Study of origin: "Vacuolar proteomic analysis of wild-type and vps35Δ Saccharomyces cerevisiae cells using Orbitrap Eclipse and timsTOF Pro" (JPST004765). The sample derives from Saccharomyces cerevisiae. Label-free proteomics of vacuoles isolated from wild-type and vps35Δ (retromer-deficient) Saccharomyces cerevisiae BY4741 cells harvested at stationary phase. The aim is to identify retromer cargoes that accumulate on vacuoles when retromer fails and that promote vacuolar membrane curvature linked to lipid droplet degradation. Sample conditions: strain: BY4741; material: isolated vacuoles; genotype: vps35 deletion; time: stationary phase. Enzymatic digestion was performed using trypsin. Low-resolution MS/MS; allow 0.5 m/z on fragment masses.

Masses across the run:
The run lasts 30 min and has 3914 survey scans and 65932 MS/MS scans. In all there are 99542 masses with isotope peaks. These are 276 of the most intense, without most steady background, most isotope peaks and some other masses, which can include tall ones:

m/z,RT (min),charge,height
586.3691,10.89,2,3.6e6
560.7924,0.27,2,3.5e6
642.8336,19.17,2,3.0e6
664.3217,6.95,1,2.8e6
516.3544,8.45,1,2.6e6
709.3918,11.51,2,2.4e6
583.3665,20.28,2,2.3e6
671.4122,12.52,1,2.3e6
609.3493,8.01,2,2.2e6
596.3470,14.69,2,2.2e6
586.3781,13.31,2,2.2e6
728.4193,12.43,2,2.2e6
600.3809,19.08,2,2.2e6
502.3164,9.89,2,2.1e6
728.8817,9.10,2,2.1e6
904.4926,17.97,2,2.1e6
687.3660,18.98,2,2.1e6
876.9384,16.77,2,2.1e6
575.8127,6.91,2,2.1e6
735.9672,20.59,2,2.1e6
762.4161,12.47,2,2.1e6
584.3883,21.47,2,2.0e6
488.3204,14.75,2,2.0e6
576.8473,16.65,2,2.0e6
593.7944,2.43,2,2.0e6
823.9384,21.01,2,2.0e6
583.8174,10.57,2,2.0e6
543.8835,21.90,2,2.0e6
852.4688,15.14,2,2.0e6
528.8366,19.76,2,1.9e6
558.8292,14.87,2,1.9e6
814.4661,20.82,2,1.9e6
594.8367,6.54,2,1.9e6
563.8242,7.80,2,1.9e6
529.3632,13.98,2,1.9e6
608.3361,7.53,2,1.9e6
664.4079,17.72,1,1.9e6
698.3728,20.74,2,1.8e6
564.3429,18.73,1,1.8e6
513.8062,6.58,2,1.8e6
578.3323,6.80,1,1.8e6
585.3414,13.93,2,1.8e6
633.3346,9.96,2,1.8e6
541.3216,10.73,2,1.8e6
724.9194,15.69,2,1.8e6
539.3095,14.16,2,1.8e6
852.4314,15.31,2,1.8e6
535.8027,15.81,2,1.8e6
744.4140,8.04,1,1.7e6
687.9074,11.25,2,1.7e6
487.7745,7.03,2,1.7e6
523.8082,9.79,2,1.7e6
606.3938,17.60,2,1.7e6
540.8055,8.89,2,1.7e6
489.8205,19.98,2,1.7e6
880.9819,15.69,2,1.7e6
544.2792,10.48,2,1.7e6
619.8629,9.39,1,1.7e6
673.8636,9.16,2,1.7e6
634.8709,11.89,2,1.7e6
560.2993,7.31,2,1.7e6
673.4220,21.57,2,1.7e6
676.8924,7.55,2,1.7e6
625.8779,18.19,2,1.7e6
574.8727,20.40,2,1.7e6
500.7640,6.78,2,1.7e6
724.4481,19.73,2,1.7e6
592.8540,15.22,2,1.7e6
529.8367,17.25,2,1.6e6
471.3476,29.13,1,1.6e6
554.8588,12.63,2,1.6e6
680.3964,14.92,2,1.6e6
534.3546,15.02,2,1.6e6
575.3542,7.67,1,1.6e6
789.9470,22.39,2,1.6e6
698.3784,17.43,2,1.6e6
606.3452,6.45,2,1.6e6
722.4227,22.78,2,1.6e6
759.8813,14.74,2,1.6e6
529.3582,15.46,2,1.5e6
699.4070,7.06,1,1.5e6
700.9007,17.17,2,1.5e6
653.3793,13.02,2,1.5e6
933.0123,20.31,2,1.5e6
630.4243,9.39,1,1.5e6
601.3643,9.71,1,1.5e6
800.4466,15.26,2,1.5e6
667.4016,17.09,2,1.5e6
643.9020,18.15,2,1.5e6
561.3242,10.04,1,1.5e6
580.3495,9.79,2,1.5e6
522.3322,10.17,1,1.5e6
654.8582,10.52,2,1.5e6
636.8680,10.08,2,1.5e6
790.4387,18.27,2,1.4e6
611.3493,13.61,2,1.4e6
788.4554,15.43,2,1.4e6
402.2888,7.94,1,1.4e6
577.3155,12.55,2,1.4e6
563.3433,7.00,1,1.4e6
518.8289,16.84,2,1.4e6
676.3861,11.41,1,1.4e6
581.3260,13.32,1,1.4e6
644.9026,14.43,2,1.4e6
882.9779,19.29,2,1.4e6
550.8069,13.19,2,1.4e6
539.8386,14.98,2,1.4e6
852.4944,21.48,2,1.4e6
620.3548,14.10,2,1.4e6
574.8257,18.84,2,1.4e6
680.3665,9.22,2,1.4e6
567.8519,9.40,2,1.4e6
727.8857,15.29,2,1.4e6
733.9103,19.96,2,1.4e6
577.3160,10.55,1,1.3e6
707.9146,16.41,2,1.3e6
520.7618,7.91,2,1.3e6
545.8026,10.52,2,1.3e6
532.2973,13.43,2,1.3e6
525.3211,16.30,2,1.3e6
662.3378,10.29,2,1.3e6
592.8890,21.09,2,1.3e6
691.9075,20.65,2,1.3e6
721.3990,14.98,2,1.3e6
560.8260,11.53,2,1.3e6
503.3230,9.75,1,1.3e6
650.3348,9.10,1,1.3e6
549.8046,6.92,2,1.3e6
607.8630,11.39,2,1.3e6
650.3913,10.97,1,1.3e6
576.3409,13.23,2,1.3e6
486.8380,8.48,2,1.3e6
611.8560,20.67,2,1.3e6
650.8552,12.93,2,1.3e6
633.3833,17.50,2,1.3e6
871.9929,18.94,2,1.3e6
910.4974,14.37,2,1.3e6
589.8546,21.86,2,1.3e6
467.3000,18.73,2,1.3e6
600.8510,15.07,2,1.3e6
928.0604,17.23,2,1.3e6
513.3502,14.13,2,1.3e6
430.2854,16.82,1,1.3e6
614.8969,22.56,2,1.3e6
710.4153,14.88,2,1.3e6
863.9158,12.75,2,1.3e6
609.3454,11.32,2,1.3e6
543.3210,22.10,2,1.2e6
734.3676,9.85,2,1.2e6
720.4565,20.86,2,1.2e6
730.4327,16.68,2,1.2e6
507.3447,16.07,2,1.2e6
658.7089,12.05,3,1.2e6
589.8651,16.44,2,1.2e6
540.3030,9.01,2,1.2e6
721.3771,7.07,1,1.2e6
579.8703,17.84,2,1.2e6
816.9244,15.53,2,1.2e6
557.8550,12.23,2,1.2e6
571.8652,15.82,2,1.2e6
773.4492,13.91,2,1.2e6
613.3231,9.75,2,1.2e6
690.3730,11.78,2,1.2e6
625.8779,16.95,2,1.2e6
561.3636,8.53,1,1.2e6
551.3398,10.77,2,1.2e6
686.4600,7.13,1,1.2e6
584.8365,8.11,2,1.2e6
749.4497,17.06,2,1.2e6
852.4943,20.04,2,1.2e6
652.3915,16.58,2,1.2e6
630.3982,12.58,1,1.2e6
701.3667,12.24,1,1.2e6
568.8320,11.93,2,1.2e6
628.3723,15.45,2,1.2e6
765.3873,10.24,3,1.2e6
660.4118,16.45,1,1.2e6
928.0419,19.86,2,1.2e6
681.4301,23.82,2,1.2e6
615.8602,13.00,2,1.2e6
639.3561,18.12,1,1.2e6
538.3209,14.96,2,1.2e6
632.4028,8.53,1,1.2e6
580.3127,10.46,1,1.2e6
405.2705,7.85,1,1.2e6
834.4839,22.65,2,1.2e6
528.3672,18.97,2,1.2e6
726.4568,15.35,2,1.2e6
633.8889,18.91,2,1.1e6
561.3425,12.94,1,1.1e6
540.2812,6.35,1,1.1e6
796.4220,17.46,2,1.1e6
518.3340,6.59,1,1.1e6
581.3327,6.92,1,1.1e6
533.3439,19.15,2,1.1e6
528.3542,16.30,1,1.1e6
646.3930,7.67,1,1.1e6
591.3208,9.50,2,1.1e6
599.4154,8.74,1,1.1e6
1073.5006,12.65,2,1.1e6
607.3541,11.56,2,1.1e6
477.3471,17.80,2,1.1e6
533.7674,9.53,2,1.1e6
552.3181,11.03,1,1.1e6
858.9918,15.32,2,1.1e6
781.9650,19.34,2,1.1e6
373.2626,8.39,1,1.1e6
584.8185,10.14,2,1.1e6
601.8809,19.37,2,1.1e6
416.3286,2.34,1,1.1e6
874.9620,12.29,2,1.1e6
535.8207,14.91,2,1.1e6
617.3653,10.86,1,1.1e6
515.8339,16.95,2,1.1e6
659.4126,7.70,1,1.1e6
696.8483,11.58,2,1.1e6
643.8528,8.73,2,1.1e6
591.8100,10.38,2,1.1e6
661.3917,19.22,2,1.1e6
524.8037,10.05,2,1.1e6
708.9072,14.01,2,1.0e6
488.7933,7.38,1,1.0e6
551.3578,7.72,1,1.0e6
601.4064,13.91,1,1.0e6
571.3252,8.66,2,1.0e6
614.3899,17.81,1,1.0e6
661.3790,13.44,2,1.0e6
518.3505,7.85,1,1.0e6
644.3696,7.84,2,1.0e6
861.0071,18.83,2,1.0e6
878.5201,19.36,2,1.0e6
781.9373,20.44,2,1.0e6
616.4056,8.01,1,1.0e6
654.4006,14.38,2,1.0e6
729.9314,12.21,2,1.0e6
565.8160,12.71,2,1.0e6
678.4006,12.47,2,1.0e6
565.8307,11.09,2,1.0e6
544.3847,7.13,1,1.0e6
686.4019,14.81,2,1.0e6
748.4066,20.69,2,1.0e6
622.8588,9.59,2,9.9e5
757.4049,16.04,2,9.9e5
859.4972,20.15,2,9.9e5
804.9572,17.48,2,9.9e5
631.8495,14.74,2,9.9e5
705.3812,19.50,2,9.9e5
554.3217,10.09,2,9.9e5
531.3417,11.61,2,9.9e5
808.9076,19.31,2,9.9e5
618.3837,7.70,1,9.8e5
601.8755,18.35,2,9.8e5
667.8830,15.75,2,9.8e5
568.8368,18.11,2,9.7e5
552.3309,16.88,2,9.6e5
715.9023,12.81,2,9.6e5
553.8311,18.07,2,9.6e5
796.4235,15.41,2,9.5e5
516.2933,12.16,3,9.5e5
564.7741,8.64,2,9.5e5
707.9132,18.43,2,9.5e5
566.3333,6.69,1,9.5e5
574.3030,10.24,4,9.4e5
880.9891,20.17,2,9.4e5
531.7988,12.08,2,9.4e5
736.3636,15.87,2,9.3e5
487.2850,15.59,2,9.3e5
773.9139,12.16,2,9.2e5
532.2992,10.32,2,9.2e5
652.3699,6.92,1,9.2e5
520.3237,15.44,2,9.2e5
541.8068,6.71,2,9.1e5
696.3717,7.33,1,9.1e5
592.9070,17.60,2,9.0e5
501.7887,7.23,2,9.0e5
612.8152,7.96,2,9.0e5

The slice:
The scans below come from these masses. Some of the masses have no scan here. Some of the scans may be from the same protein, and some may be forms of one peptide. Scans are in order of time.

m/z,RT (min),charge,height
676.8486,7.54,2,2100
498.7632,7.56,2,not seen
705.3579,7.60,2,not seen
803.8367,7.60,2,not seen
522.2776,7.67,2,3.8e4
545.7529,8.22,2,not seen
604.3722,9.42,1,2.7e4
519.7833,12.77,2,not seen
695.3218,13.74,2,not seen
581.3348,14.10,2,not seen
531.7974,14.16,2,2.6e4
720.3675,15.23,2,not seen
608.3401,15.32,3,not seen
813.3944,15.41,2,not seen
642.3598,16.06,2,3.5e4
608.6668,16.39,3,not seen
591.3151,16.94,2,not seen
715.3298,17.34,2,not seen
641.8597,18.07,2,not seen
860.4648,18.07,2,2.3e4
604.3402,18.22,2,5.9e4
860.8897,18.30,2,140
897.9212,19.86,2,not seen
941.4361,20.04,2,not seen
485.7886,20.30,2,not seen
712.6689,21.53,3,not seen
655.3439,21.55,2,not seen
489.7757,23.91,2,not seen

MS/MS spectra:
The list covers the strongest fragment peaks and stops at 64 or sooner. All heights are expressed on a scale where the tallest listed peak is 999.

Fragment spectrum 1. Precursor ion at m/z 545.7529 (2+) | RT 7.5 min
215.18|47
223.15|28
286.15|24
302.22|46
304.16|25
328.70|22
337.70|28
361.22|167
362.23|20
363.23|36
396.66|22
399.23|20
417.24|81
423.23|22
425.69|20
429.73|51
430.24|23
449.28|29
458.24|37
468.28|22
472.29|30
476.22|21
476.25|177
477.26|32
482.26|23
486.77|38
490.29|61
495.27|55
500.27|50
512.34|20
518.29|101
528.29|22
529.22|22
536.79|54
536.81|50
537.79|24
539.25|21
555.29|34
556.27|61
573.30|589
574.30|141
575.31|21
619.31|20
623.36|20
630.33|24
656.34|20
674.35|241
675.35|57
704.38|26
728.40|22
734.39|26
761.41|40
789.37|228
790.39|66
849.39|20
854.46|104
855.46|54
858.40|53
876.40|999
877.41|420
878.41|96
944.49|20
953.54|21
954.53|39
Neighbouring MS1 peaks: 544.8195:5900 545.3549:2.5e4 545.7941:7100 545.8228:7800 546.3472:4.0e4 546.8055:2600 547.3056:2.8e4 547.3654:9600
ID: TLSDTPN[Deamidated]GER, probability 98%
Protein: MEMO1 family protein MHO1 (MHO1, P47085)
Fragment matches:
m/z 876.40: y8
m/z 573.30: y5
m/z 877.41: y8 isotope
m/z 674.35: y6
m/z 789.37: y7
m/z 476.25: y4
m/z 361.22: y3
m/z 574.30: y5 isotope
m/z 518.29: b5
m/z 417.24: b4
m/z 790.39: y7 isotope
m/z 556.27: y5-NH3
m/z 490.29: a5
m/z 675.35: y6 isotope
m/z 858.40: y8-H2O
m/z 500.27: b5-H2O
m/z 215.18: b2
m/z 302.22: b3
m/z 458.24: y4-H2O
m/z 555.29: y5-H2O
m/z 477.26: y4 isotope
m/z 304.16: y2
m/z 286.15: y2-H2O
m/z 362.23: y3 isotope
m/z 399.23: b4-H2O
m/z 656.34: y6-H2O

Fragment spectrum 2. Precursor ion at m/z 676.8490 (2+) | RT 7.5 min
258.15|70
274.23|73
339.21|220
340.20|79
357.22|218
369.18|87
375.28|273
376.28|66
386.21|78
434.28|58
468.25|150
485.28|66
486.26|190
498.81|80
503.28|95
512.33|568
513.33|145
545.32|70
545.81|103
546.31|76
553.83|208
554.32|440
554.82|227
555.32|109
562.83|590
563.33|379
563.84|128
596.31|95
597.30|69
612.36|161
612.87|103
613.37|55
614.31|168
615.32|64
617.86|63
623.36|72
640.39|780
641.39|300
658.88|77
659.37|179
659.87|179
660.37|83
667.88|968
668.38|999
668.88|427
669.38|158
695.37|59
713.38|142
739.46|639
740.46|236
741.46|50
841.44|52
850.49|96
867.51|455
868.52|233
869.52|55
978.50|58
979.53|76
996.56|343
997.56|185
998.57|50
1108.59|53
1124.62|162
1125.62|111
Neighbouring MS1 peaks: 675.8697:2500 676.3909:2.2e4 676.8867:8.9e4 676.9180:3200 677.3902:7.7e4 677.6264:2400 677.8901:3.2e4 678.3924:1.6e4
ID: EVQEQVQHTVR, probability 99%
Protein: Vacuolar transporter chaperone complex subunit 4 (VTC4, P47075)
Fragment matches:
m/z 667.88: precursor-H2O²⁺
m/z 640.39: y5
m/z 739.46: y6
m/z 562.83: y9²⁺
m/z 512.33: y4
m/z 867.51: y7
m/z 996.56: y8
m/z 641.39: y5 isotope
m/z 375.28: y3
m/z 740.46: y6 isotope
m/z 868.52: y7 isotope
m/z 339.21: b3-H2O
m/z 357.22: b3
m/z 553.83: y9-H2O²⁺
m/z 486.26: b4
m/z 997.56: y8 isotope
m/z 614.31: b5
m/z 1124.62: y9
m/z 612.36: y10²⁺
m/z 468.25: b4-H2O
m/z 513.33: y4 isotope
m/z 713.38: b6
m/z 1125.62: y9 isotope
m/z 850.49: y7-NH3
m/z 596.31: b5-H2O
m/z 498.81: y8²⁺
m/z 979.53: y8-NH3
m/z 274.23: y2
m/z 623.36: y5-NH3
m/z 376.28: y3 isotope
m/z 615.32: b5 isotope
m/z 695.37: b6-H2O
m/z 434.28: y7²⁺
m/z 841.44: b7

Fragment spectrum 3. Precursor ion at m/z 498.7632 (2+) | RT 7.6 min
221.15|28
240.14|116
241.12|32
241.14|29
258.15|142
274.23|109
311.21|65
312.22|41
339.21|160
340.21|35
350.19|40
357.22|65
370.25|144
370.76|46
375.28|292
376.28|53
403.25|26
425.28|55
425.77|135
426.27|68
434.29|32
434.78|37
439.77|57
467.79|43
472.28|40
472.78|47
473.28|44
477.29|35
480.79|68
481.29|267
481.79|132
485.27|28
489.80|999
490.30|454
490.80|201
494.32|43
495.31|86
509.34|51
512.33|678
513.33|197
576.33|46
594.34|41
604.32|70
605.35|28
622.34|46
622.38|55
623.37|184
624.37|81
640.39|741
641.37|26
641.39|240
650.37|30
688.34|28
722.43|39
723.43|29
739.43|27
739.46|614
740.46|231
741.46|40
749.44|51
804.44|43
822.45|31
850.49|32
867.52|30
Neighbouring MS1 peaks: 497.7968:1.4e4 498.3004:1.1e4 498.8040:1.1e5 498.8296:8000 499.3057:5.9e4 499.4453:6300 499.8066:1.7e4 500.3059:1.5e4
Against scan 2, the neutral mass is about 356.17 Da lighter. Recurring here: scan 2's y2, y3, y4, y5, y6 and y7. Shifted by that mass: that scan's b5 to 258.15 (b2 here), b7 to 485.27 (b4 here).
ID: EQVQHTVR, probability 99%
Protein: Vacuolar transporter chaperone complex subunit 4 (VTC4, P47075)
Fragment matches:
m/z 489.80: precursor-H2O²⁺
m/z 640.39: y5
m/z 512.33: y4
m/z 739.46: y6
m/z 375.28: y3
m/z 740.46: y6 isotope
m/z 513.33: y4 isotope
m/z 623.37: y5-NH3
m/z 339.21: b3-H2O
m/z 370.25: y6²⁺
m/z 258.15: b2
m/z 240.14: b2-H2O
m/z 274.23: y2
m/z 495.31: y4-NH3
m/z 624.37: y5-NH3 isotope
m/z 604.32: b5-H2O
m/z 376.28: y3 isotope
m/z 804.44: b7-H2O
m/z 494.32: y4-H2O
m/z 594.34: a5
m/z 722.43: y6-NH3
m/z 850.49: y7-NH3
m/z 822.45: b7
m/z 867.52: y7
m/z 485.27: b4
m/z 641.37: y5 isotope

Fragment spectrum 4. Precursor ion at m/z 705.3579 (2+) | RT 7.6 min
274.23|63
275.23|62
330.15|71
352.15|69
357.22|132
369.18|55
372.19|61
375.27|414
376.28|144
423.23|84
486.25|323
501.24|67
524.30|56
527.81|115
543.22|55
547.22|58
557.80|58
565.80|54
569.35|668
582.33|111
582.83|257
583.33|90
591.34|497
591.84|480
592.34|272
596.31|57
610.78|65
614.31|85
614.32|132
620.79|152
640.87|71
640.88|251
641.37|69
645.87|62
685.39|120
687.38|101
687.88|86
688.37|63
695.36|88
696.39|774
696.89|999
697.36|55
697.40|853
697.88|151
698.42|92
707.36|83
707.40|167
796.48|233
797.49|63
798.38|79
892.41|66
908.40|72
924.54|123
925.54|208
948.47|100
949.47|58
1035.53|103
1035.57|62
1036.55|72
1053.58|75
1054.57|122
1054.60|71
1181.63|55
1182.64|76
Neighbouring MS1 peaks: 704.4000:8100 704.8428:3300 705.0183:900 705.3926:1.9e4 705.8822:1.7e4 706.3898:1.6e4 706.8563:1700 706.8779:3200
Compared with scan 2, the neutral mass is about 57.02 Da heavier. Shared peaks include that scan's b3, b4, b5, y2 and y3. Shifted by that mass: scan 2's y4 to 569.35, y5 to 697.40, y6 to 796.48, y7 to 924.54, y8 to 1053.58.
ID: EVQEQVQH[Carbamidomethyl]TVR, probability 90%
Protein: Vacuolar transporter chaperone complex subunit 4 (VTC4, P47075)
Fragment matches:
m/z 697.40: y5
m/z 696.39: precursor-H2O²⁺
m/z 569.35: y4
m/z 591.34: y9²⁺
m/z 375.27: y3
m/z 486.25: b4
m/z 640.88: y10²⁺
m/z 796.48: y6
m/z 376.28: y3 isotope
m/z 357.22: b3
m/z 614.32: b5
m/z 924.54: y7
m/z 685.39: a6
m/z 582.33: y9-H2O²⁺
m/z 1035.53: b8
m/z 695.36: b6-H2O
m/z 1053.58: y8
m/z 797.49: y6 isotope
m/z 274.23: y2
m/z 596.31: b5-H2O
m/z 1181.63: y9

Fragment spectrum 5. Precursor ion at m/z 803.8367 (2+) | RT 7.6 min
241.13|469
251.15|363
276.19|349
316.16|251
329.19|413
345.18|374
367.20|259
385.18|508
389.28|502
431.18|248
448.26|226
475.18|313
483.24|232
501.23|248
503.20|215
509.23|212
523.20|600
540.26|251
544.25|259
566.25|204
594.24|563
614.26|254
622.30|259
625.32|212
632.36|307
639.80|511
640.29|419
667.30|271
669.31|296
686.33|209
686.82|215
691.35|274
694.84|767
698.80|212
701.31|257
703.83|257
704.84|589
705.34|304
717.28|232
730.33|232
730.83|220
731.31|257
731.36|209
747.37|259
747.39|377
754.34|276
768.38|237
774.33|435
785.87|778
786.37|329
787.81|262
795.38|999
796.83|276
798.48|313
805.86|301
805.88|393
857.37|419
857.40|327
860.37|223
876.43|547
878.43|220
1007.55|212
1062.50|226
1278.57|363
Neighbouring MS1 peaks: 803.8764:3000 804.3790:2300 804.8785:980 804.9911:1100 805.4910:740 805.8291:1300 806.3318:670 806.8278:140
ID: unassigned

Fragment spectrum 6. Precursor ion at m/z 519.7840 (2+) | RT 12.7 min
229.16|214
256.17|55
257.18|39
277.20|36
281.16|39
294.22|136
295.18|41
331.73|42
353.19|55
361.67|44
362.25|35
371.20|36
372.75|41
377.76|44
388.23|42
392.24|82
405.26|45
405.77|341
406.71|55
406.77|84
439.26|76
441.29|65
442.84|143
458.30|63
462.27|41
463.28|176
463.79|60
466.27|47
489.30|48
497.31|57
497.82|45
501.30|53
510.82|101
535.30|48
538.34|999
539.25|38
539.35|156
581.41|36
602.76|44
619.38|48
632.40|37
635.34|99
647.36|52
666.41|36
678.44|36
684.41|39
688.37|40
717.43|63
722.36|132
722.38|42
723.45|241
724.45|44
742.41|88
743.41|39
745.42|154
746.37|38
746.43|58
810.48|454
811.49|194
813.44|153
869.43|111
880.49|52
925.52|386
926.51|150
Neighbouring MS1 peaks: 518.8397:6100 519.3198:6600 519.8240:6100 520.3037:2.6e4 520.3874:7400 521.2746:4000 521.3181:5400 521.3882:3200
ID: LDSK[Carbamidomethyl]PFFK, probability 90%
Protein: Vacuolar transporter chaperone complex subunit 4 (VTC4, P47075)
Fragment matches:
m/z 538.34: y4
m/z 810.48: y6
m/z 925.52: y7
m/z 405.77: y6²⁺
m/z 723.45: y5
m/z 229.16: b2
m/z 811.49: y6 isotope
m/z 463.28: y7²⁺
m/z 745.42: b6
m/z 926.51: y7 isotope
m/z 294.22: y2
m/z 510.82: precursor-H2O²⁺
m/z 441.29: y3
m/z 717.43: a6
m/z 501.30: b4
m/z 724.45: y5 isotope
m/z 539.25: y4 isotope
m/z 746.37: b6 isotope
m/z 277.20: y2-NH3
m/z 581.41: b5-NH3
m/z 362.25: y5²⁺

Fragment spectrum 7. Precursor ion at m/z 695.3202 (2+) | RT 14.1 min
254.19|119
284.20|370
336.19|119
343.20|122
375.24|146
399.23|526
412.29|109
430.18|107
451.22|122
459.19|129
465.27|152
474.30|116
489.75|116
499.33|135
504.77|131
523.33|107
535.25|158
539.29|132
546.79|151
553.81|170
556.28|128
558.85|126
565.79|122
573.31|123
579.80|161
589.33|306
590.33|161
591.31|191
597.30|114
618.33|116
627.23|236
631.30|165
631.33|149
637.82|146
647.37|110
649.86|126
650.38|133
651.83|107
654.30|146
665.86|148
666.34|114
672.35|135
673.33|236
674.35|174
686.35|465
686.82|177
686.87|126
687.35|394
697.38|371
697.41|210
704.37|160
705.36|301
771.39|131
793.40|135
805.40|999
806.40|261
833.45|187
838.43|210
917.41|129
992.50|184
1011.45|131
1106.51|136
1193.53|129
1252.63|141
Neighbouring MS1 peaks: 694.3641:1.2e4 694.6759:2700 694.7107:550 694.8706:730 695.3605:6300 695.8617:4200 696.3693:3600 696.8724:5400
ID: PVSDWTDDVEAR, probability 99%
Protein: Pyruvate kinase 1 (CDC19, P00549)
Fragment matches:
m/z 805.40: y7
m/z 399.23: b4
m/z 284.20: b3
m/z 589.33: y5
m/z 806.40: y7 isotope
m/z 553.81: y9²⁺
m/z 704.37: y6
m/z 375.24: y3
m/z 1106.51: y9
m/z 1193.53: y10
m/z 474.30: y4
m/z 597.30: y10²⁺

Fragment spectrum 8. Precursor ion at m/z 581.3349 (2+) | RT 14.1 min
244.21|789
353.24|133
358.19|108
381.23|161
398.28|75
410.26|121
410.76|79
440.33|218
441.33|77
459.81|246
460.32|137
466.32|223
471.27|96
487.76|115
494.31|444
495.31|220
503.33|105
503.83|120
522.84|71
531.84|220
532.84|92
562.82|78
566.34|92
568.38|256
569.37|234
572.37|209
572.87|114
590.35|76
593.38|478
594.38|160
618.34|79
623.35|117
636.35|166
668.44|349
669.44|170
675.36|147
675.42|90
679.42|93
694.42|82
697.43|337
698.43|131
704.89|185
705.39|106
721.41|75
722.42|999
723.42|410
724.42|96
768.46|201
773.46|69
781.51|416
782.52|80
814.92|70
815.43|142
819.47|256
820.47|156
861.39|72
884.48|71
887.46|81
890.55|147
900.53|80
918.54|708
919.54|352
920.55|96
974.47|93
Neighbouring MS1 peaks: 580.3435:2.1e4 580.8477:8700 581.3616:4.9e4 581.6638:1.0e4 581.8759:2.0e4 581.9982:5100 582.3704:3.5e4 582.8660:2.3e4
ID: VGSHLVEPVPK, probability 99%
Protein: Vacuolar transporter chaperone complex subunit 4 (VTC4, P47075)
Fragment matches:
m/z 722.42: b7
m/z 244.21: y2 or b3
m/z 918.54: y8
m/z 593.38: b6
m/z 494.31: b5
m/z 781.51: y7
m/z 723.42: b7 isotope
m/z 919.54: y8 isotope
m/z 668.44: y6
m/z 819.47: b8
m/z 459.81: y8²⁺ or b9²⁺
m/z 569.37: y5
m/z 466.32: a5
m/z 531.84: y10²⁺
m/z 440.33: y4
m/z 572.37: precursor-H2O²⁺
m/z 669.44: y6 isotope
m/z 381.23: b4
m/z 594.38: b6 isotope
m/z 820.47: b8 isotope
m/z 890.55: a9
m/z 353.24: a4
m/z 503.33: y9²⁺
m/z 694.42: a7
m/z 900.53: b9-H2O or y8-H2O
m/z 782.52: y7 isotope
m/z 441.33: y4 isotope
m/z 522.84: y10-H2O²⁺

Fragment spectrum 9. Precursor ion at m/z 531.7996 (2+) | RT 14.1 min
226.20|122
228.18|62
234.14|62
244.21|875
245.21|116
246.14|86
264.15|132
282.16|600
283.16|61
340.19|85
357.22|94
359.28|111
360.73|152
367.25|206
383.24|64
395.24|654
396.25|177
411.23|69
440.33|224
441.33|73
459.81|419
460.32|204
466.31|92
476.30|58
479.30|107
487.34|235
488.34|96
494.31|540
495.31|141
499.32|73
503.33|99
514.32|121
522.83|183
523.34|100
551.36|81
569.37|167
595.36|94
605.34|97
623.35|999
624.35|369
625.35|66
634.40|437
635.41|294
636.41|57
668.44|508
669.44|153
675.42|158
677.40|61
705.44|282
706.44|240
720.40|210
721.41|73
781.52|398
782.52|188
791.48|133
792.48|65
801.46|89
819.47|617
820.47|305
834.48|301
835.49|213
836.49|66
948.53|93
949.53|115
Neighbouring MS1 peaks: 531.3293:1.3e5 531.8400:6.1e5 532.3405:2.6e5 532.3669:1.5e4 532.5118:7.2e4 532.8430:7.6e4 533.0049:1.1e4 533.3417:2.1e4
Relative to scan 8, the neutral mass is about 99.07 Da lighter. Shared peaks include that scan's y4, y5, y6, y7 and y9²⁺. Moved by the same mass: scan 8's b4 to 282.16 (b3 here), b5 to 395.24 (b4 here), b6 to 494.31 (b5 here), b7 to 623.35 (b6 here), b8 to 720.40 (b7 here).
ID: GSHLVEPVPK, probability 99%
Protein: Vacuolar transporter chaperone complex subunit 4 (VTC4, P47075)
Fragment matches:
m/z 623.35: b6
m/z 244.21: y2
m/z 395.24: b4
m/z 819.47: b8
m/z 282.16: b3
m/z 494.31: b5
m/z 668.44: y6
m/z 459.81: y8²⁺
m/z 781.52: y7
m/z 624.35: b6 isotope
m/z 820.47: b8 isotope
m/z 440.33: y4
m/z 720.40: b7
m/z 367.25: a4
m/z 782.52: y7 isotope
m/z 522.83: precursor-H2O²⁺
m/z 396.25: b4 isotope
m/z 569.37: y5
m/z 669.44: y6 isotope
m/z 495.31: b5 isotope
m/z 791.48: a8
m/z 264.15: b3-H2O
m/z 226.20: y2-H2O
m/z 503.33: y9²⁺
m/z 605.34: b6-H2O
m/z 595.36: a6
m/z 466.31: a5
m/z 801.46: b8-H2O
m/z 551.36: y5-H2O
m/z 721.41: b7 isotope
m/z 441.33: y4 isotope
m/z 476.30: b5-H2O

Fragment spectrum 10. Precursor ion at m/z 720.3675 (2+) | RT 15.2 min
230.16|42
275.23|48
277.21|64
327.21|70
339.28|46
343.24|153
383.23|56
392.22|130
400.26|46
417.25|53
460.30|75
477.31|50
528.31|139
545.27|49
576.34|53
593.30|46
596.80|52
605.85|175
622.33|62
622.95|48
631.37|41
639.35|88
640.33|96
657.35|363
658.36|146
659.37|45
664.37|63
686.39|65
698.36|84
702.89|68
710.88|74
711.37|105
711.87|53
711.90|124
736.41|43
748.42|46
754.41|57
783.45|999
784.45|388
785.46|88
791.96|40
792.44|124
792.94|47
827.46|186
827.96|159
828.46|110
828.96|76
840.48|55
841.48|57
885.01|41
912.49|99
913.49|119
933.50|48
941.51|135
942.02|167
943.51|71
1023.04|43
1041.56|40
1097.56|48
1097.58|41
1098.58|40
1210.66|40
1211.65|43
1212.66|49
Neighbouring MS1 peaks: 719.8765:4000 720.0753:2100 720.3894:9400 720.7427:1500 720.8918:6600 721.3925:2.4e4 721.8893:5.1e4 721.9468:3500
ID: TQLGQEPPEWVR, probability 99%
Protein: Vacuolar transporter chaperone complex subunit 4 (VTC4, P47075)
Fragment matches:
m/z 783.45: y6
m/z 784.45: y6 isotope
m/z 657.35: b6
m/z 605.85: y10²⁺
m/z 343.24: b3
m/z 658.36: b6 isotope
m/z 528.31: b5
m/z 392.22: y6²⁺
m/z 711.37: precursor-H2O²⁺
m/z 912.49: y7
m/z 640.33: b6-NH3
m/z 639.35: b6-H2O
m/z 460.30: y3
m/z 686.39: y5
m/z 754.41: b7
m/z 383.23: b4-NH3
m/z 1097.56: y9
m/z 400.26: b4
m/z 736.41: b7-H2O
m/z 230.16: b2
m/z 1210.66: y10

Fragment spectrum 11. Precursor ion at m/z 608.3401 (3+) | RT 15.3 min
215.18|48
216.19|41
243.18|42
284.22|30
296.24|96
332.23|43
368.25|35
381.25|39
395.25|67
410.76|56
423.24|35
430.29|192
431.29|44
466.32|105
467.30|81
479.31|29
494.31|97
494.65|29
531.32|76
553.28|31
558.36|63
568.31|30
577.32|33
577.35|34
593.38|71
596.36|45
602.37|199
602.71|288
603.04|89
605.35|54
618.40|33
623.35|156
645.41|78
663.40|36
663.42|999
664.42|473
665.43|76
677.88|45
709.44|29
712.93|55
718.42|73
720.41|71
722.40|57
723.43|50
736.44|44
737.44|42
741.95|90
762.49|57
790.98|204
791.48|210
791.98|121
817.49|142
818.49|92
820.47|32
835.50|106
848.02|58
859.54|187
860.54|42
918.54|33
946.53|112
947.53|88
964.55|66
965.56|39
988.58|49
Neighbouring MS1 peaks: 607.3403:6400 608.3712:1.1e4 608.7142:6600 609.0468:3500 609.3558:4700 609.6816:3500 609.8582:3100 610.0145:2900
ID: ELVGSHLVEPVPK[Carbamidomethyl]FSK, probability 70%
Protein: Vacuolar transporter chaperone complex subunit 4 (VTC4, P47075), if the peptide is right
Fragment matches:
m/z 663.42: y5
m/z 664.42: y5 isotope
m/z 602.71: precursor-H2O³⁺
m/z 790.98: y14²⁺
m/z 430.29: y7²⁺
m/z 859.54: y7
m/z 623.35: b6
m/z 817.49: b8-H2O
m/z 946.53: b9-H2O
m/z 835.50: b8
m/z 818.49: b8-H2O isotope
m/z 645.41: y5-H2O
m/z 531.32: b10²⁺
m/z 718.42: b7-H2O
m/z 964.55: b9
m/z 762.49: y6
m/z 605.35: b6-H2O
m/z 988.58: y8
m/z 215.18: a2
m/z 736.44: b7
m/z 860.54: y7 isotope
m/z 243.18: b2
m/z 965.56: b9 isotope

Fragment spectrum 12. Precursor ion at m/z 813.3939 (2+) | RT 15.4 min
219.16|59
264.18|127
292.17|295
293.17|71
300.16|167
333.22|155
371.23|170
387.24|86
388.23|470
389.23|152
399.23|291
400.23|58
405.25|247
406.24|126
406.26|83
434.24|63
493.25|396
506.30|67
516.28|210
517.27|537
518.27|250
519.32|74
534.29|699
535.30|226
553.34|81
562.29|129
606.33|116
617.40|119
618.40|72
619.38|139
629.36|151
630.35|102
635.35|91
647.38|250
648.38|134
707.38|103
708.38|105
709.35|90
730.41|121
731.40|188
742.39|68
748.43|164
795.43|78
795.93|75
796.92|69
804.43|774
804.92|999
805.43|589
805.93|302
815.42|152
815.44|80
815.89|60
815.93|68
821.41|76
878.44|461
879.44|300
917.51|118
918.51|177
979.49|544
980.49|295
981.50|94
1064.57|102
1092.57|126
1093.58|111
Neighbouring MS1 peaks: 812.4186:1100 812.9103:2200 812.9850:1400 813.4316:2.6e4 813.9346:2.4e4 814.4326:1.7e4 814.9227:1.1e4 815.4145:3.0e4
ID: QYLEITGNTIC[Carbamidomethyl]GEK, probability 99%
Protein: MEMO1 family protein MHO1 (MHO1, P47085)
Fragment matches:
m/z 804.43: precursor-H2O²⁺
m/z 534.29: b4
m/z 979.49: y9
m/z 517.27: b4-NH3
m/z 388.23: b3-NH3
m/z 878.44: y8
m/z 493.25: y4
m/z 879.44: y8 isotope
m/z 292.17: b2
m/z 980.49: y9 isotope
m/z 647.38: b5
m/z 518.27: b4-NH3 isotope
m/z 405.25: b3
m/z 535.30: b4 isotope
m/z 516.28: b4-H2O
m/z 731.40: b6-NH3
m/z 748.43: b6
m/z 333.22: y3
m/z 389.23: b3-NH3 isotope
m/z 629.36: b5-H2O
m/z 619.38: a5
m/z 648.38: b5 isotope
m/z 264.18: a2
m/z 1092.57: y10
m/z 730.41: b6-H2O
m/z 606.33: y5
m/z 1093.58: y10 isotope
m/z 707.38: y6
m/z 387.24: b3-H2O
m/z 821.41: y7
m/z 506.30: a4

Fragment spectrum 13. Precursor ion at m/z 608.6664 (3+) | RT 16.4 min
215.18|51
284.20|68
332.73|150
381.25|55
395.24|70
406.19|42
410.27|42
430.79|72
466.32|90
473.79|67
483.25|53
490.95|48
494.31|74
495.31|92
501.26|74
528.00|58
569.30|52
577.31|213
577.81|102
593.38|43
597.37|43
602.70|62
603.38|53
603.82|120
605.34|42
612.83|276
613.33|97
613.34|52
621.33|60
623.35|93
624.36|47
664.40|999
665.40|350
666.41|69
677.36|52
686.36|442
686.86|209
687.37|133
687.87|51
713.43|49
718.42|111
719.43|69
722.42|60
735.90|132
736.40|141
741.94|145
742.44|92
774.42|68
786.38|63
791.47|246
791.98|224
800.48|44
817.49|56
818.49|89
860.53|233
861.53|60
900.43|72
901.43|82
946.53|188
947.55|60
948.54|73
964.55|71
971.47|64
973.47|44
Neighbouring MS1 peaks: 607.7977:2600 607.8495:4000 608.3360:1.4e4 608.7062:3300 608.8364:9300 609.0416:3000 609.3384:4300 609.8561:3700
ID: ELVGSHLVEPVPK[Carboxymethyl]FSK, probability 70%
Protein: Vacuolar transporter chaperone complex subunit 4 (VTC4, P47075), if the peptide is right
Fragment matches:
m/z 664.40: y5
m/z 665.40: y5 isotope
m/z 791.47: y14²⁺
m/z 860.53: y7
m/z 946.53: b9-H2O
m/z 332.73: y5²⁺
m/z 741.94: y13²⁺
m/z 736.40: b7
m/z 718.42: b7-H2O
m/z 623.35: b6
m/z 495.31: y8²⁺ or y13³⁺
m/z 964.55: b9
m/z 722.42: b13²⁺
m/z 861.53: y7 isotope
m/z 947.55: b9-H2O isotope
m/z 817.49: b8-H2O
m/z 215.18: a2
m/z 624.36: b6 isotope
m/z 605.34: b6-H2O

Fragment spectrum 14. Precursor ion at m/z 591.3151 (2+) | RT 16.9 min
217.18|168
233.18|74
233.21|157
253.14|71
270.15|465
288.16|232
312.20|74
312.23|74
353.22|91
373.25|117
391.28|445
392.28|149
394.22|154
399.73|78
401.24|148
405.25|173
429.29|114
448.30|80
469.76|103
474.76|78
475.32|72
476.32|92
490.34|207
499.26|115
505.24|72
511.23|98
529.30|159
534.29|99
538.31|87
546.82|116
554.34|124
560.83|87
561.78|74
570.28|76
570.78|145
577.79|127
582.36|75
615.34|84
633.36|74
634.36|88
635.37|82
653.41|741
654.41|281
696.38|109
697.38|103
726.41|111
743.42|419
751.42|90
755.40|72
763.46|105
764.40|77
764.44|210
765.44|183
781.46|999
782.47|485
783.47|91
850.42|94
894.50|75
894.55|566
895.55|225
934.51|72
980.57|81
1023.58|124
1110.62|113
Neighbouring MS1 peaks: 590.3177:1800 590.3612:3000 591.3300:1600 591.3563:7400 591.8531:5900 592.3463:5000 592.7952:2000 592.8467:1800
ID: ASEIQYVMLK, probability 99%
Protein: Vacuolar transporter chaperone complex subunit 4 (VTC4, P47075)
Fragment matches:
m/z 781.46: y6
m/z 653.41: y5
m/z 894.55: y7
m/z 782.47: y6 isotope
m/z 270.15: b3-H2O
m/z 391.28: y3
m/z 654.41: y5 isotope
m/z 288.16: b3
m/z 895.55: y7 isotope
m/z 764.44: y6-NH3
m/z 490.34: y4
m/z 529.30: b5
m/z 392.28: y3 isotope
m/z 401.24: b4
m/z 1023.58: y8
m/z 373.25: a4 or y3-H2O
m/z 1110.62: y9
m/z 763.46: a7 or y6-H2O
m/z 511.23: b5-H2O
m/z 582.36: precursor-H2O²⁺

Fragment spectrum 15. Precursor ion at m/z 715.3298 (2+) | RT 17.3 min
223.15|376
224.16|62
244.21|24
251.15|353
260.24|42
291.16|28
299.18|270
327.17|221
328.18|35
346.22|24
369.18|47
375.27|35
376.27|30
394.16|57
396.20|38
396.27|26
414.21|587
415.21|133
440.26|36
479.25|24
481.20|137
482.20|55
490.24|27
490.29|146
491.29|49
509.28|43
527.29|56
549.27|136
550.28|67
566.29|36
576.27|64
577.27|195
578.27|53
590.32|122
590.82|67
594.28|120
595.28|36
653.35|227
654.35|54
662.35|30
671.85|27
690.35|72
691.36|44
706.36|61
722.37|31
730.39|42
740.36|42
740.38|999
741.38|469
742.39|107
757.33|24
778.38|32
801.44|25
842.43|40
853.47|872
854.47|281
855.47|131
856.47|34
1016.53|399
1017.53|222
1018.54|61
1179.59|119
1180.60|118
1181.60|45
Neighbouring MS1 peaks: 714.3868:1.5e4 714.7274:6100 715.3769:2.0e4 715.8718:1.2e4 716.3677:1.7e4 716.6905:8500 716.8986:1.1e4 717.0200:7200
ID: SYYYISYDDLK, probability 99%
Protein: Vacuolar transporter chaperone complex subunit 4 (VTC4, P47075)
Fragment matches:
m/z 740.38: y6
m/z 853.47: y7
m/z 414.21: b3
m/z 741.38: y6 isotope
m/z 1016.53: y8
m/z 223.15: a2
m/z 251.15: b2
m/z 854.47: y7 isotope
m/z 653.35: y5
m/z 1017.53: y8 isotope
m/z 327.17: y5²⁺
m/z 577.27: b4
m/z 490.29: y4
m/z 549.27: a4
m/z 415.21: b3 isotope
m/z 590.32: y9²⁺
m/z 1179.59: y9
m/z 690.35: b5
m/z 706.36: precursor-H2O²⁺
m/z 654.35: y5 isotope
m/z 578.27: b4 isotope
m/z 491.29: y4 isotope
m/z 260.24: y2
m/z 396.20: b3-H2O
m/z 375.27: y3
m/z 722.37: y6-H2O
m/z 662.35: a5
m/z 671.85: y10²⁺

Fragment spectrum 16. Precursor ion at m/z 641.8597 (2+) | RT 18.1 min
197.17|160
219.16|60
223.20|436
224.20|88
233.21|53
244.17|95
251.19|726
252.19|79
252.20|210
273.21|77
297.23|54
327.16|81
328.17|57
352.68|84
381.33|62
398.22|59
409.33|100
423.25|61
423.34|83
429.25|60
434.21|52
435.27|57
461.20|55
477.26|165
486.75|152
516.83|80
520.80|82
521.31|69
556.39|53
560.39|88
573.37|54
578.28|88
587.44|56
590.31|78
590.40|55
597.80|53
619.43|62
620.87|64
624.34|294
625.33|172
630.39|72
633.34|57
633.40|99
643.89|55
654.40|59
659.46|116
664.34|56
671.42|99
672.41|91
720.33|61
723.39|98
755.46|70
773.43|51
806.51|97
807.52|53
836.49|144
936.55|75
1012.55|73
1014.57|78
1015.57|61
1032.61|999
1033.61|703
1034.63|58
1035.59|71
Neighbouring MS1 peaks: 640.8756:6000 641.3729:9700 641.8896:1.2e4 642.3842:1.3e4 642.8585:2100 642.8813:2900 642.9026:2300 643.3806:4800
ID: HLPVLVFNTN[Deamidated]K, probability 55%; else HLPVLVFN[Deamidated]TNK, probability 40%
Localization is not certain.
Protein: Vacuolar transporter chaperone complex subunit 4 (VTC4, P47075)
Fragment matches, assuming the first:
m/z 1032.61: y9
m/z 251.19: b2
m/z 1033.61: y9 isotope
m/z 223.20: a2
m/z 624.34: y5
m/z 477.26: y4
m/z 836.49: y7
m/z 659.46: b6
m/z 723.39: y6
m/z 806.51: b7
m/z 244.17: y2-H2O
m/z 560.39: b5
m/z 516.83: y9²⁺
m/z 1014.57: y9-H2O
m/z 429.25: b4-H2O
m/z 573.37: y10²⁺
m/z 233.21: b2-H2O
m/z 807.52: b7 isotope

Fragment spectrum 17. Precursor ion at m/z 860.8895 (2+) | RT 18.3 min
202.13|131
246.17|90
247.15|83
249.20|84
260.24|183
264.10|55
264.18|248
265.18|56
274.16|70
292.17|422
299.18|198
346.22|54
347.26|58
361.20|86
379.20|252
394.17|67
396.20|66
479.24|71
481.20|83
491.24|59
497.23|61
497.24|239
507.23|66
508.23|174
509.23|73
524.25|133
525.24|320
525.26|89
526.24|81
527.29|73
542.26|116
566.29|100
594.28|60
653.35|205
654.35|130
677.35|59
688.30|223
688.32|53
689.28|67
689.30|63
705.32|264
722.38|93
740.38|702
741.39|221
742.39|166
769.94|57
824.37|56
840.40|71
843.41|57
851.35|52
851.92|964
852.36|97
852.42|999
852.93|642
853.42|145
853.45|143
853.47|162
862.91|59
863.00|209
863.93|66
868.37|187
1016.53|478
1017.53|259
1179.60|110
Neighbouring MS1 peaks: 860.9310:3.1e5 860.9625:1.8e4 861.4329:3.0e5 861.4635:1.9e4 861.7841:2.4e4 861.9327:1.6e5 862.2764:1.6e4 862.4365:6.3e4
Against scan 15, the neutral mass is about 291.12 Da heavier. Recurring here: scan 15's y2, y5, y6, y7, y8 and y9. Moved by the same mass: scan 15's b2 to 542.26 (b4 here), b3 to 705.32 (b5 here), b4 to 868.37 (b6 here).
ID: QYSYYYISYDDLK, probability 99%
Protein: Vacuolar transporter chaperone complex subunit 4 (VTC4, P47075)
Fragment matches:
m/z 851.92: precursor-H2O²⁺
m/z 740.38: y6
m/z 1016.53: y8
m/z 292.17: b2
m/z 525.24: b4-NH3
m/z 705.32: b5
m/z 1017.53: y8 isotope
m/z 379.20: b3
m/z 264.18: a2
m/z 688.30: b5-NH3
m/z 741.39: y6 isotope
m/z 653.35: y5
m/z 868.37: b6
m/z 260.24: y2
m/z 853.47: y7
m/z 524.25: b4-H2O
m/z 542.26: b4
m/z 1179.60: y9
m/z 722.38: y6-H2O
m/z 361.20: b3-H2O
m/z 840.40: a6
m/z 274.16: b2-H2O
m/z 677.35: a5
m/z 851.35: b6-NH3

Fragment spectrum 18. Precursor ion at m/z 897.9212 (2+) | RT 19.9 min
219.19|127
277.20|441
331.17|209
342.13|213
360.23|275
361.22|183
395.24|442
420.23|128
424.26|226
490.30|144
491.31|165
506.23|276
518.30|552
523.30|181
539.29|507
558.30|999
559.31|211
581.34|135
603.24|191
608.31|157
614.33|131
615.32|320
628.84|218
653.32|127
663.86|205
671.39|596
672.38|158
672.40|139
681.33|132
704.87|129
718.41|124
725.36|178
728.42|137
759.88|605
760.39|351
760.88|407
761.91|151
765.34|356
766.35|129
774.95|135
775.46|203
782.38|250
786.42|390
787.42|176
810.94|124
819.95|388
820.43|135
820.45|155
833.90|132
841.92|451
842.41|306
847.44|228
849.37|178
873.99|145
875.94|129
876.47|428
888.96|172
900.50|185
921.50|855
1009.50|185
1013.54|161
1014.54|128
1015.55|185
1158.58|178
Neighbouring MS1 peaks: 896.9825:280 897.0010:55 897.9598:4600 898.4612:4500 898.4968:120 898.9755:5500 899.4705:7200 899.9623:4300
ID: IYFDNENLDLYYGR, probability 99%
Protein: Vacuolar transporter chaperone complex subunit 4 (VTC4, P47075)
Fragment matches:
m/z 558.30: y4
m/z 759.88: y12²⁺
m/z 671.39: y5
m/z 539.29: b4
m/z 395.24: y3
m/z 277.20: b2
m/z 786.42: y6
m/z 765.34: b6-NH3
m/z 782.38: b6
m/z 424.26: b3
m/z 628.84: y10²⁺
m/z 559.31: y4 isotope
m/z 1009.50: b8
m/z 787.42: y6 isotope
m/z 888.96: precursor-H2O²⁺
m/z 1013.54: y8
m/z 672.38: y5 isotope
m/z 766.35: b6-NH3 isotope
m/z 1014.54: y8 isotope
m/z 653.32: b5

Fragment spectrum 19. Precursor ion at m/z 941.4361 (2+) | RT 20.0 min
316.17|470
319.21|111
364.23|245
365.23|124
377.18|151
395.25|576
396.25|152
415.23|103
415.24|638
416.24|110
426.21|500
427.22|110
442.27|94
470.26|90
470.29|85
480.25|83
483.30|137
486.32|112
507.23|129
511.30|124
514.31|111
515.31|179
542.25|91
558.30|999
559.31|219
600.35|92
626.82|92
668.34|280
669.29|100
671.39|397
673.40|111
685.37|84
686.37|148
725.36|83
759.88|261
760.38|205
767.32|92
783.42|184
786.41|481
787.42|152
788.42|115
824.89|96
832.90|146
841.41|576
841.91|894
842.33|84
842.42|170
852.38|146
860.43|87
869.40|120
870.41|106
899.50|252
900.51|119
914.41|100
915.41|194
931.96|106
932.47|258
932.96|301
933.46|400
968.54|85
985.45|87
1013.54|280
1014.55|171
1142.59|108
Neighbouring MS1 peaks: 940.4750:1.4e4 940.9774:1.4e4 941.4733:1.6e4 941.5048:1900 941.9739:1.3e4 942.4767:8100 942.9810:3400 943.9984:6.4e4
Relative to scan 18, this peptide measures about 87.03 Da heavier. The peaks in common include that scan's y3, y4, y5, y6, y8 and y12²⁺. Moved by the same mass: that scan's b2 to 364.23 (b3 here), b3 to 511.30 (b4 here), b6 to 869.40 (b7 here).
ID: SIYFDNENLDLYYGR, probability 99%
Protein: Vacuolar transporter chaperone complex subunit 4 (VTC4, P47075)
Fragment matches:
m/z 558.30: y4
m/z 395.25: y3
m/z 841.41: y13²⁺
m/z 786.41: y6
m/z 671.39: y5
m/z 1013.54: y8
m/z 759.88: y12²⁺
m/z 932.47: precursor-H2O²⁺
m/z 899.50: y7
m/z 364.23: b3
m/z 559.31: y4 isotope
m/z 1014.55: y8 isotope
m/z 396.25: y3 isotope
m/z 787.42: y6 isotope
m/z 377.18: y3-H2O
m/z 686.37: y11²⁺
m/z 852.38: b7-NH3
m/z 483.30: a4
m/z 511.30: b4
m/z 869.40: b7
m/z 900.51: y7 isotope
m/z 1142.59: y9

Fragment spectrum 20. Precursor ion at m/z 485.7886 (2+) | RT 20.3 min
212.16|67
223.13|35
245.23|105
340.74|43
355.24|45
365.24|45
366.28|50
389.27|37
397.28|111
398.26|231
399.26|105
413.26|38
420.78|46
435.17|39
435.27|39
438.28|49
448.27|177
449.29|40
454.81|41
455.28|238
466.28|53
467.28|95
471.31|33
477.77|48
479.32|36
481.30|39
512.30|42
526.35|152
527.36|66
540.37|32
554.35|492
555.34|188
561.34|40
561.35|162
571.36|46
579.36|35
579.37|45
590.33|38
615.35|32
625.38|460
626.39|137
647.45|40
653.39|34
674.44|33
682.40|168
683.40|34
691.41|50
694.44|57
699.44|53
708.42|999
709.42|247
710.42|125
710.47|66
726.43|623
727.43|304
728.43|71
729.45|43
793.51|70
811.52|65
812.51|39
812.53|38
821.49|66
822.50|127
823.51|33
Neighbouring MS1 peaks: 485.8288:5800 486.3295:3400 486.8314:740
ID: FIHGVATLL, probability 99%
Protein: Vacuolar transporter chaperone complex subunit 4 (VTC4, P47075)
Fragment matches:
m/z 708.42: b7-H2O
m/z 726.43: b7
m/z 554.35: b5
m/z 625.38: b6
m/z 727.43: b7 isotope
m/z 709.42: b7-H2O isotope
m/z 455.28: b4
m/z 398.26: b3
m/z 526.35: a5
m/z 626.39: b6 isotope
m/z 710.42: y7
m/z 245.23: y2
m/z 821.49: b8-H2O
m/z 811.52: a8

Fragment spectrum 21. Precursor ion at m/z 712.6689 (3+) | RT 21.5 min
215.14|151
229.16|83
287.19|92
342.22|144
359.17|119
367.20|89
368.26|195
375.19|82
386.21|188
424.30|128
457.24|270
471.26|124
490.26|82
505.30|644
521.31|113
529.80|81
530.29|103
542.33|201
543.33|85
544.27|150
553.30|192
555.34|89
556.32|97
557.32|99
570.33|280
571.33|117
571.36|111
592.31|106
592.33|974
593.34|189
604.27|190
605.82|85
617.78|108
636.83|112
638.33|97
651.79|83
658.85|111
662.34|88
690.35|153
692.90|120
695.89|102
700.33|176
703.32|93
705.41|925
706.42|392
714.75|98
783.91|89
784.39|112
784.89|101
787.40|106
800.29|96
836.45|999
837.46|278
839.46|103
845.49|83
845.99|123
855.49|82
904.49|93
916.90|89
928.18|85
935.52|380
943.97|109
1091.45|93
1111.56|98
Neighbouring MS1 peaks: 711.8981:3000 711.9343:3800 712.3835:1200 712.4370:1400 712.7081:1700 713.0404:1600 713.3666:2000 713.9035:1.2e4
ID: DVGNAILDGADC[Carbamidomethyl]VMLSGETAK, probability 99%
Protein: Pyruvate kinase 1 (CDC19, P00549)
Fragment matches:
m/z 836.45: y8
m/z 592.33: y6
m/z 705.41: y7
m/z 505.30: y5
m/z 706.42: y7 isotope
m/z 935.52: y9
m/z 570.33: b6
m/z 457.24: b5
m/z 542.33: a6
m/z 553.30: b6-NH3
m/z 593.34: y6 isotope
m/z 386.21: b4
m/z 215.14: b2
m/z 571.33: b6 isotope
m/z 521.31: b11²⁺
m/z 783.91: y15²⁺
m/z 605.82: y11²⁺
m/z 855.49: b9

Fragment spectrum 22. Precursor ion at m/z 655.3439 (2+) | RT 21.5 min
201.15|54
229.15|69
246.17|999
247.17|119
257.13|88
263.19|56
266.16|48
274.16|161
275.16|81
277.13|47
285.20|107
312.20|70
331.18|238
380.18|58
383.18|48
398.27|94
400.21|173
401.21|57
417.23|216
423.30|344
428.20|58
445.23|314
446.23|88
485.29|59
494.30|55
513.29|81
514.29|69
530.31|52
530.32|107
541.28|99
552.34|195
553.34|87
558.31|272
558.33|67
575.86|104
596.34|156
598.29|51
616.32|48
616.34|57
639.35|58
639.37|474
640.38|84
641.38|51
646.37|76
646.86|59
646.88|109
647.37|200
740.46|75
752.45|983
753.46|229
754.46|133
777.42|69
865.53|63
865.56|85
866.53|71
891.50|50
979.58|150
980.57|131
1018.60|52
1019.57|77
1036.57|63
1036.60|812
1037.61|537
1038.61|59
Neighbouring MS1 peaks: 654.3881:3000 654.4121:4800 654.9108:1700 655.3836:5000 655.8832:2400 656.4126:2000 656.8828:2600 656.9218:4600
ID: C[Carbamidomethyl]IGNILSEYIK, probability 99%
Protein: MEMO1 family protein MHO1 (MHO1, P47085)
Fragment matches:
m/z 246.17: a2
m/z 752.45: y6
m/z 1036.60: y9
m/z 1037.61: y9 isotope
m/z 639.37: y5
m/z 423.30: y3
m/z 445.23: b4
m/z 558.31: b5
m/z 331.18: b3
m/z 753.46: y6 isotope
m/z 417.23: a4
m/z 552.34: y4
m/z 274.16: b2
m/z 979.58: y8
m/z 530.32: a5
m/z 541.28: b5-NH3
m/z 257.13: b2-NH3
m/z 446.23: b4 isotope
m/z 553.34: y4 isotope
m/z 865.56: y7
m/z 640.38: y5 isotope
m/z 1019.57: y9-NH3
m/z 646.37: precursor-H2O²⁺
m/z 740.46: b7-H2O
m/z 428.20: b4-NH3
m/z 1018.60: y9-H2O

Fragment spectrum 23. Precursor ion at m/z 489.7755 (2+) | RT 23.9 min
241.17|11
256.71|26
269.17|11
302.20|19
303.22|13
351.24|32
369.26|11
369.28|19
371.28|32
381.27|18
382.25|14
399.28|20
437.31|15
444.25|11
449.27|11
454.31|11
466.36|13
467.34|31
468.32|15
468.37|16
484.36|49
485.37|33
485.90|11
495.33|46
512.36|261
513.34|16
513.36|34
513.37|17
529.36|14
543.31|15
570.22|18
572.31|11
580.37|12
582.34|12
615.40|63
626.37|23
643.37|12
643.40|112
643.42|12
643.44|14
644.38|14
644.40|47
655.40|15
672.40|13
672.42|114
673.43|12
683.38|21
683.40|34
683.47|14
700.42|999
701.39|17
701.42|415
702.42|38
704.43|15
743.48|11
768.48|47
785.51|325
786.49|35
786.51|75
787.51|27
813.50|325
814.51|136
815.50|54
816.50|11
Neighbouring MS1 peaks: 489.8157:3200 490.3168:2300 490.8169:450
ID: RELLMGIF, probability 99%
Protein: ATP-dependent RNA helicase DHH1 (DHH1, P39517)
Fragment matches:
m/z 700.42: b6
m/z 785.51: a7
m/z 813.50: b7
m/z 512.36: b4
m/z 814.51: b7 isotope
m/z 672.42: a6
m/z 643.40: b5
m/z 615.40: a5
m/z 484.36: a4
m/z 495.33: b4-NH3
m/z 683.40: b6-NH3
m/z 371.28: a3
m/z 467.34: y4
m/z 626.37: b5-NH3
m/z 701.39: b6 isotope
m/z 513.34: b4 isotope

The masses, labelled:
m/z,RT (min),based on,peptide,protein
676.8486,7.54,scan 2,EVQEQVQHTVR,VTC4
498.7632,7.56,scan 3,EQVQHTVR,VTC4
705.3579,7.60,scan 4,EVQEQVQH[Carbamidomethyl]TVR,VTC4
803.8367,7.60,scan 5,unlabelled,-
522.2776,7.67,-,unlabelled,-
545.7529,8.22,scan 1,TLSDTPN[Deamidated]GER,MHO1
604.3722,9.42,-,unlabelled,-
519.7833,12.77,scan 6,LDSK[Carbamidomethyl]PFFK,VTC4
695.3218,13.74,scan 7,PVSDWTDDVEAR,CDC19
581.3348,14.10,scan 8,VGSHLVEPVPK,VTC4
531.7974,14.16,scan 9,GSHLVEPVPK,VTC4
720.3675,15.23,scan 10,TQLGQEPPEWVR,VTC4
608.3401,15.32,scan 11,ELVGSHLVEPVPK[Carbamidomethyl]FSK (uncertain),"VTC4, if the peptide is right"
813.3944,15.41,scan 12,QYLEITGNTIC[Carbamidomethyl]GEK,MHO1
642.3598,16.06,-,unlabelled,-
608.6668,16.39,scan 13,ELVGSHLVEPVPK[Carboxymethyl]FSK (uncertain),"VTC4, if the peptide is right"
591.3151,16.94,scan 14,ASEIQYVMLK,VTC4
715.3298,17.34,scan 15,SYYYISYDDLK,VTC4
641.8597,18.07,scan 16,HLPVLVFNTN[Deamidated]K (site uncertain),VTC4
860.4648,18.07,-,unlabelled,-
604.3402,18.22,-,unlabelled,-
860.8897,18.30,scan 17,QYSYYYISYDDLK,VTC4
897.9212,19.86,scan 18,IYFDNENLDLYYGR,VTC4
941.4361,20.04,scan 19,SIYFDNENLDLYYGR,VTC4
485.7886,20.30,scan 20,FIHGVATLL,VTC4
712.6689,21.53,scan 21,DVGNAILDGADC[Carbamidomethyl]VMLSGETAK,CDC19
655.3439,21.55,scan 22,C[Carbamidomethyl]IGNILSEYIK,MHO1
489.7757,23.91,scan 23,RELLMGIF,DHH1

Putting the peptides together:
- Scans 1, 12 and 22: 3 peptides of MEMO1 family protein MHO1 (MHO1, P47085). These scans cover residues 178-188, 259-268 and 274-287 of its 338 residues.
- Scans 2, 3, 4, 6, 8, 9, 10, 14, 15, 16, 17, 18, 19 and 20: 13 peptides of Vacuolar transporter chaperone complex subunit 4 (VTC4, P47075). These scans cover residues 14-26, 76-86, 150-157, 218-228, 239-253, 339-348, 431-442, 445-455 and 459-467 of its 721 residues. Scans 11 and 13 may belong here too.
- Scans 7 and 21: 2 peptides of Pyruvate kinase 1 (CDC19, P00549). These scans cover residues 317-337 and 448-459 of its 500 residues.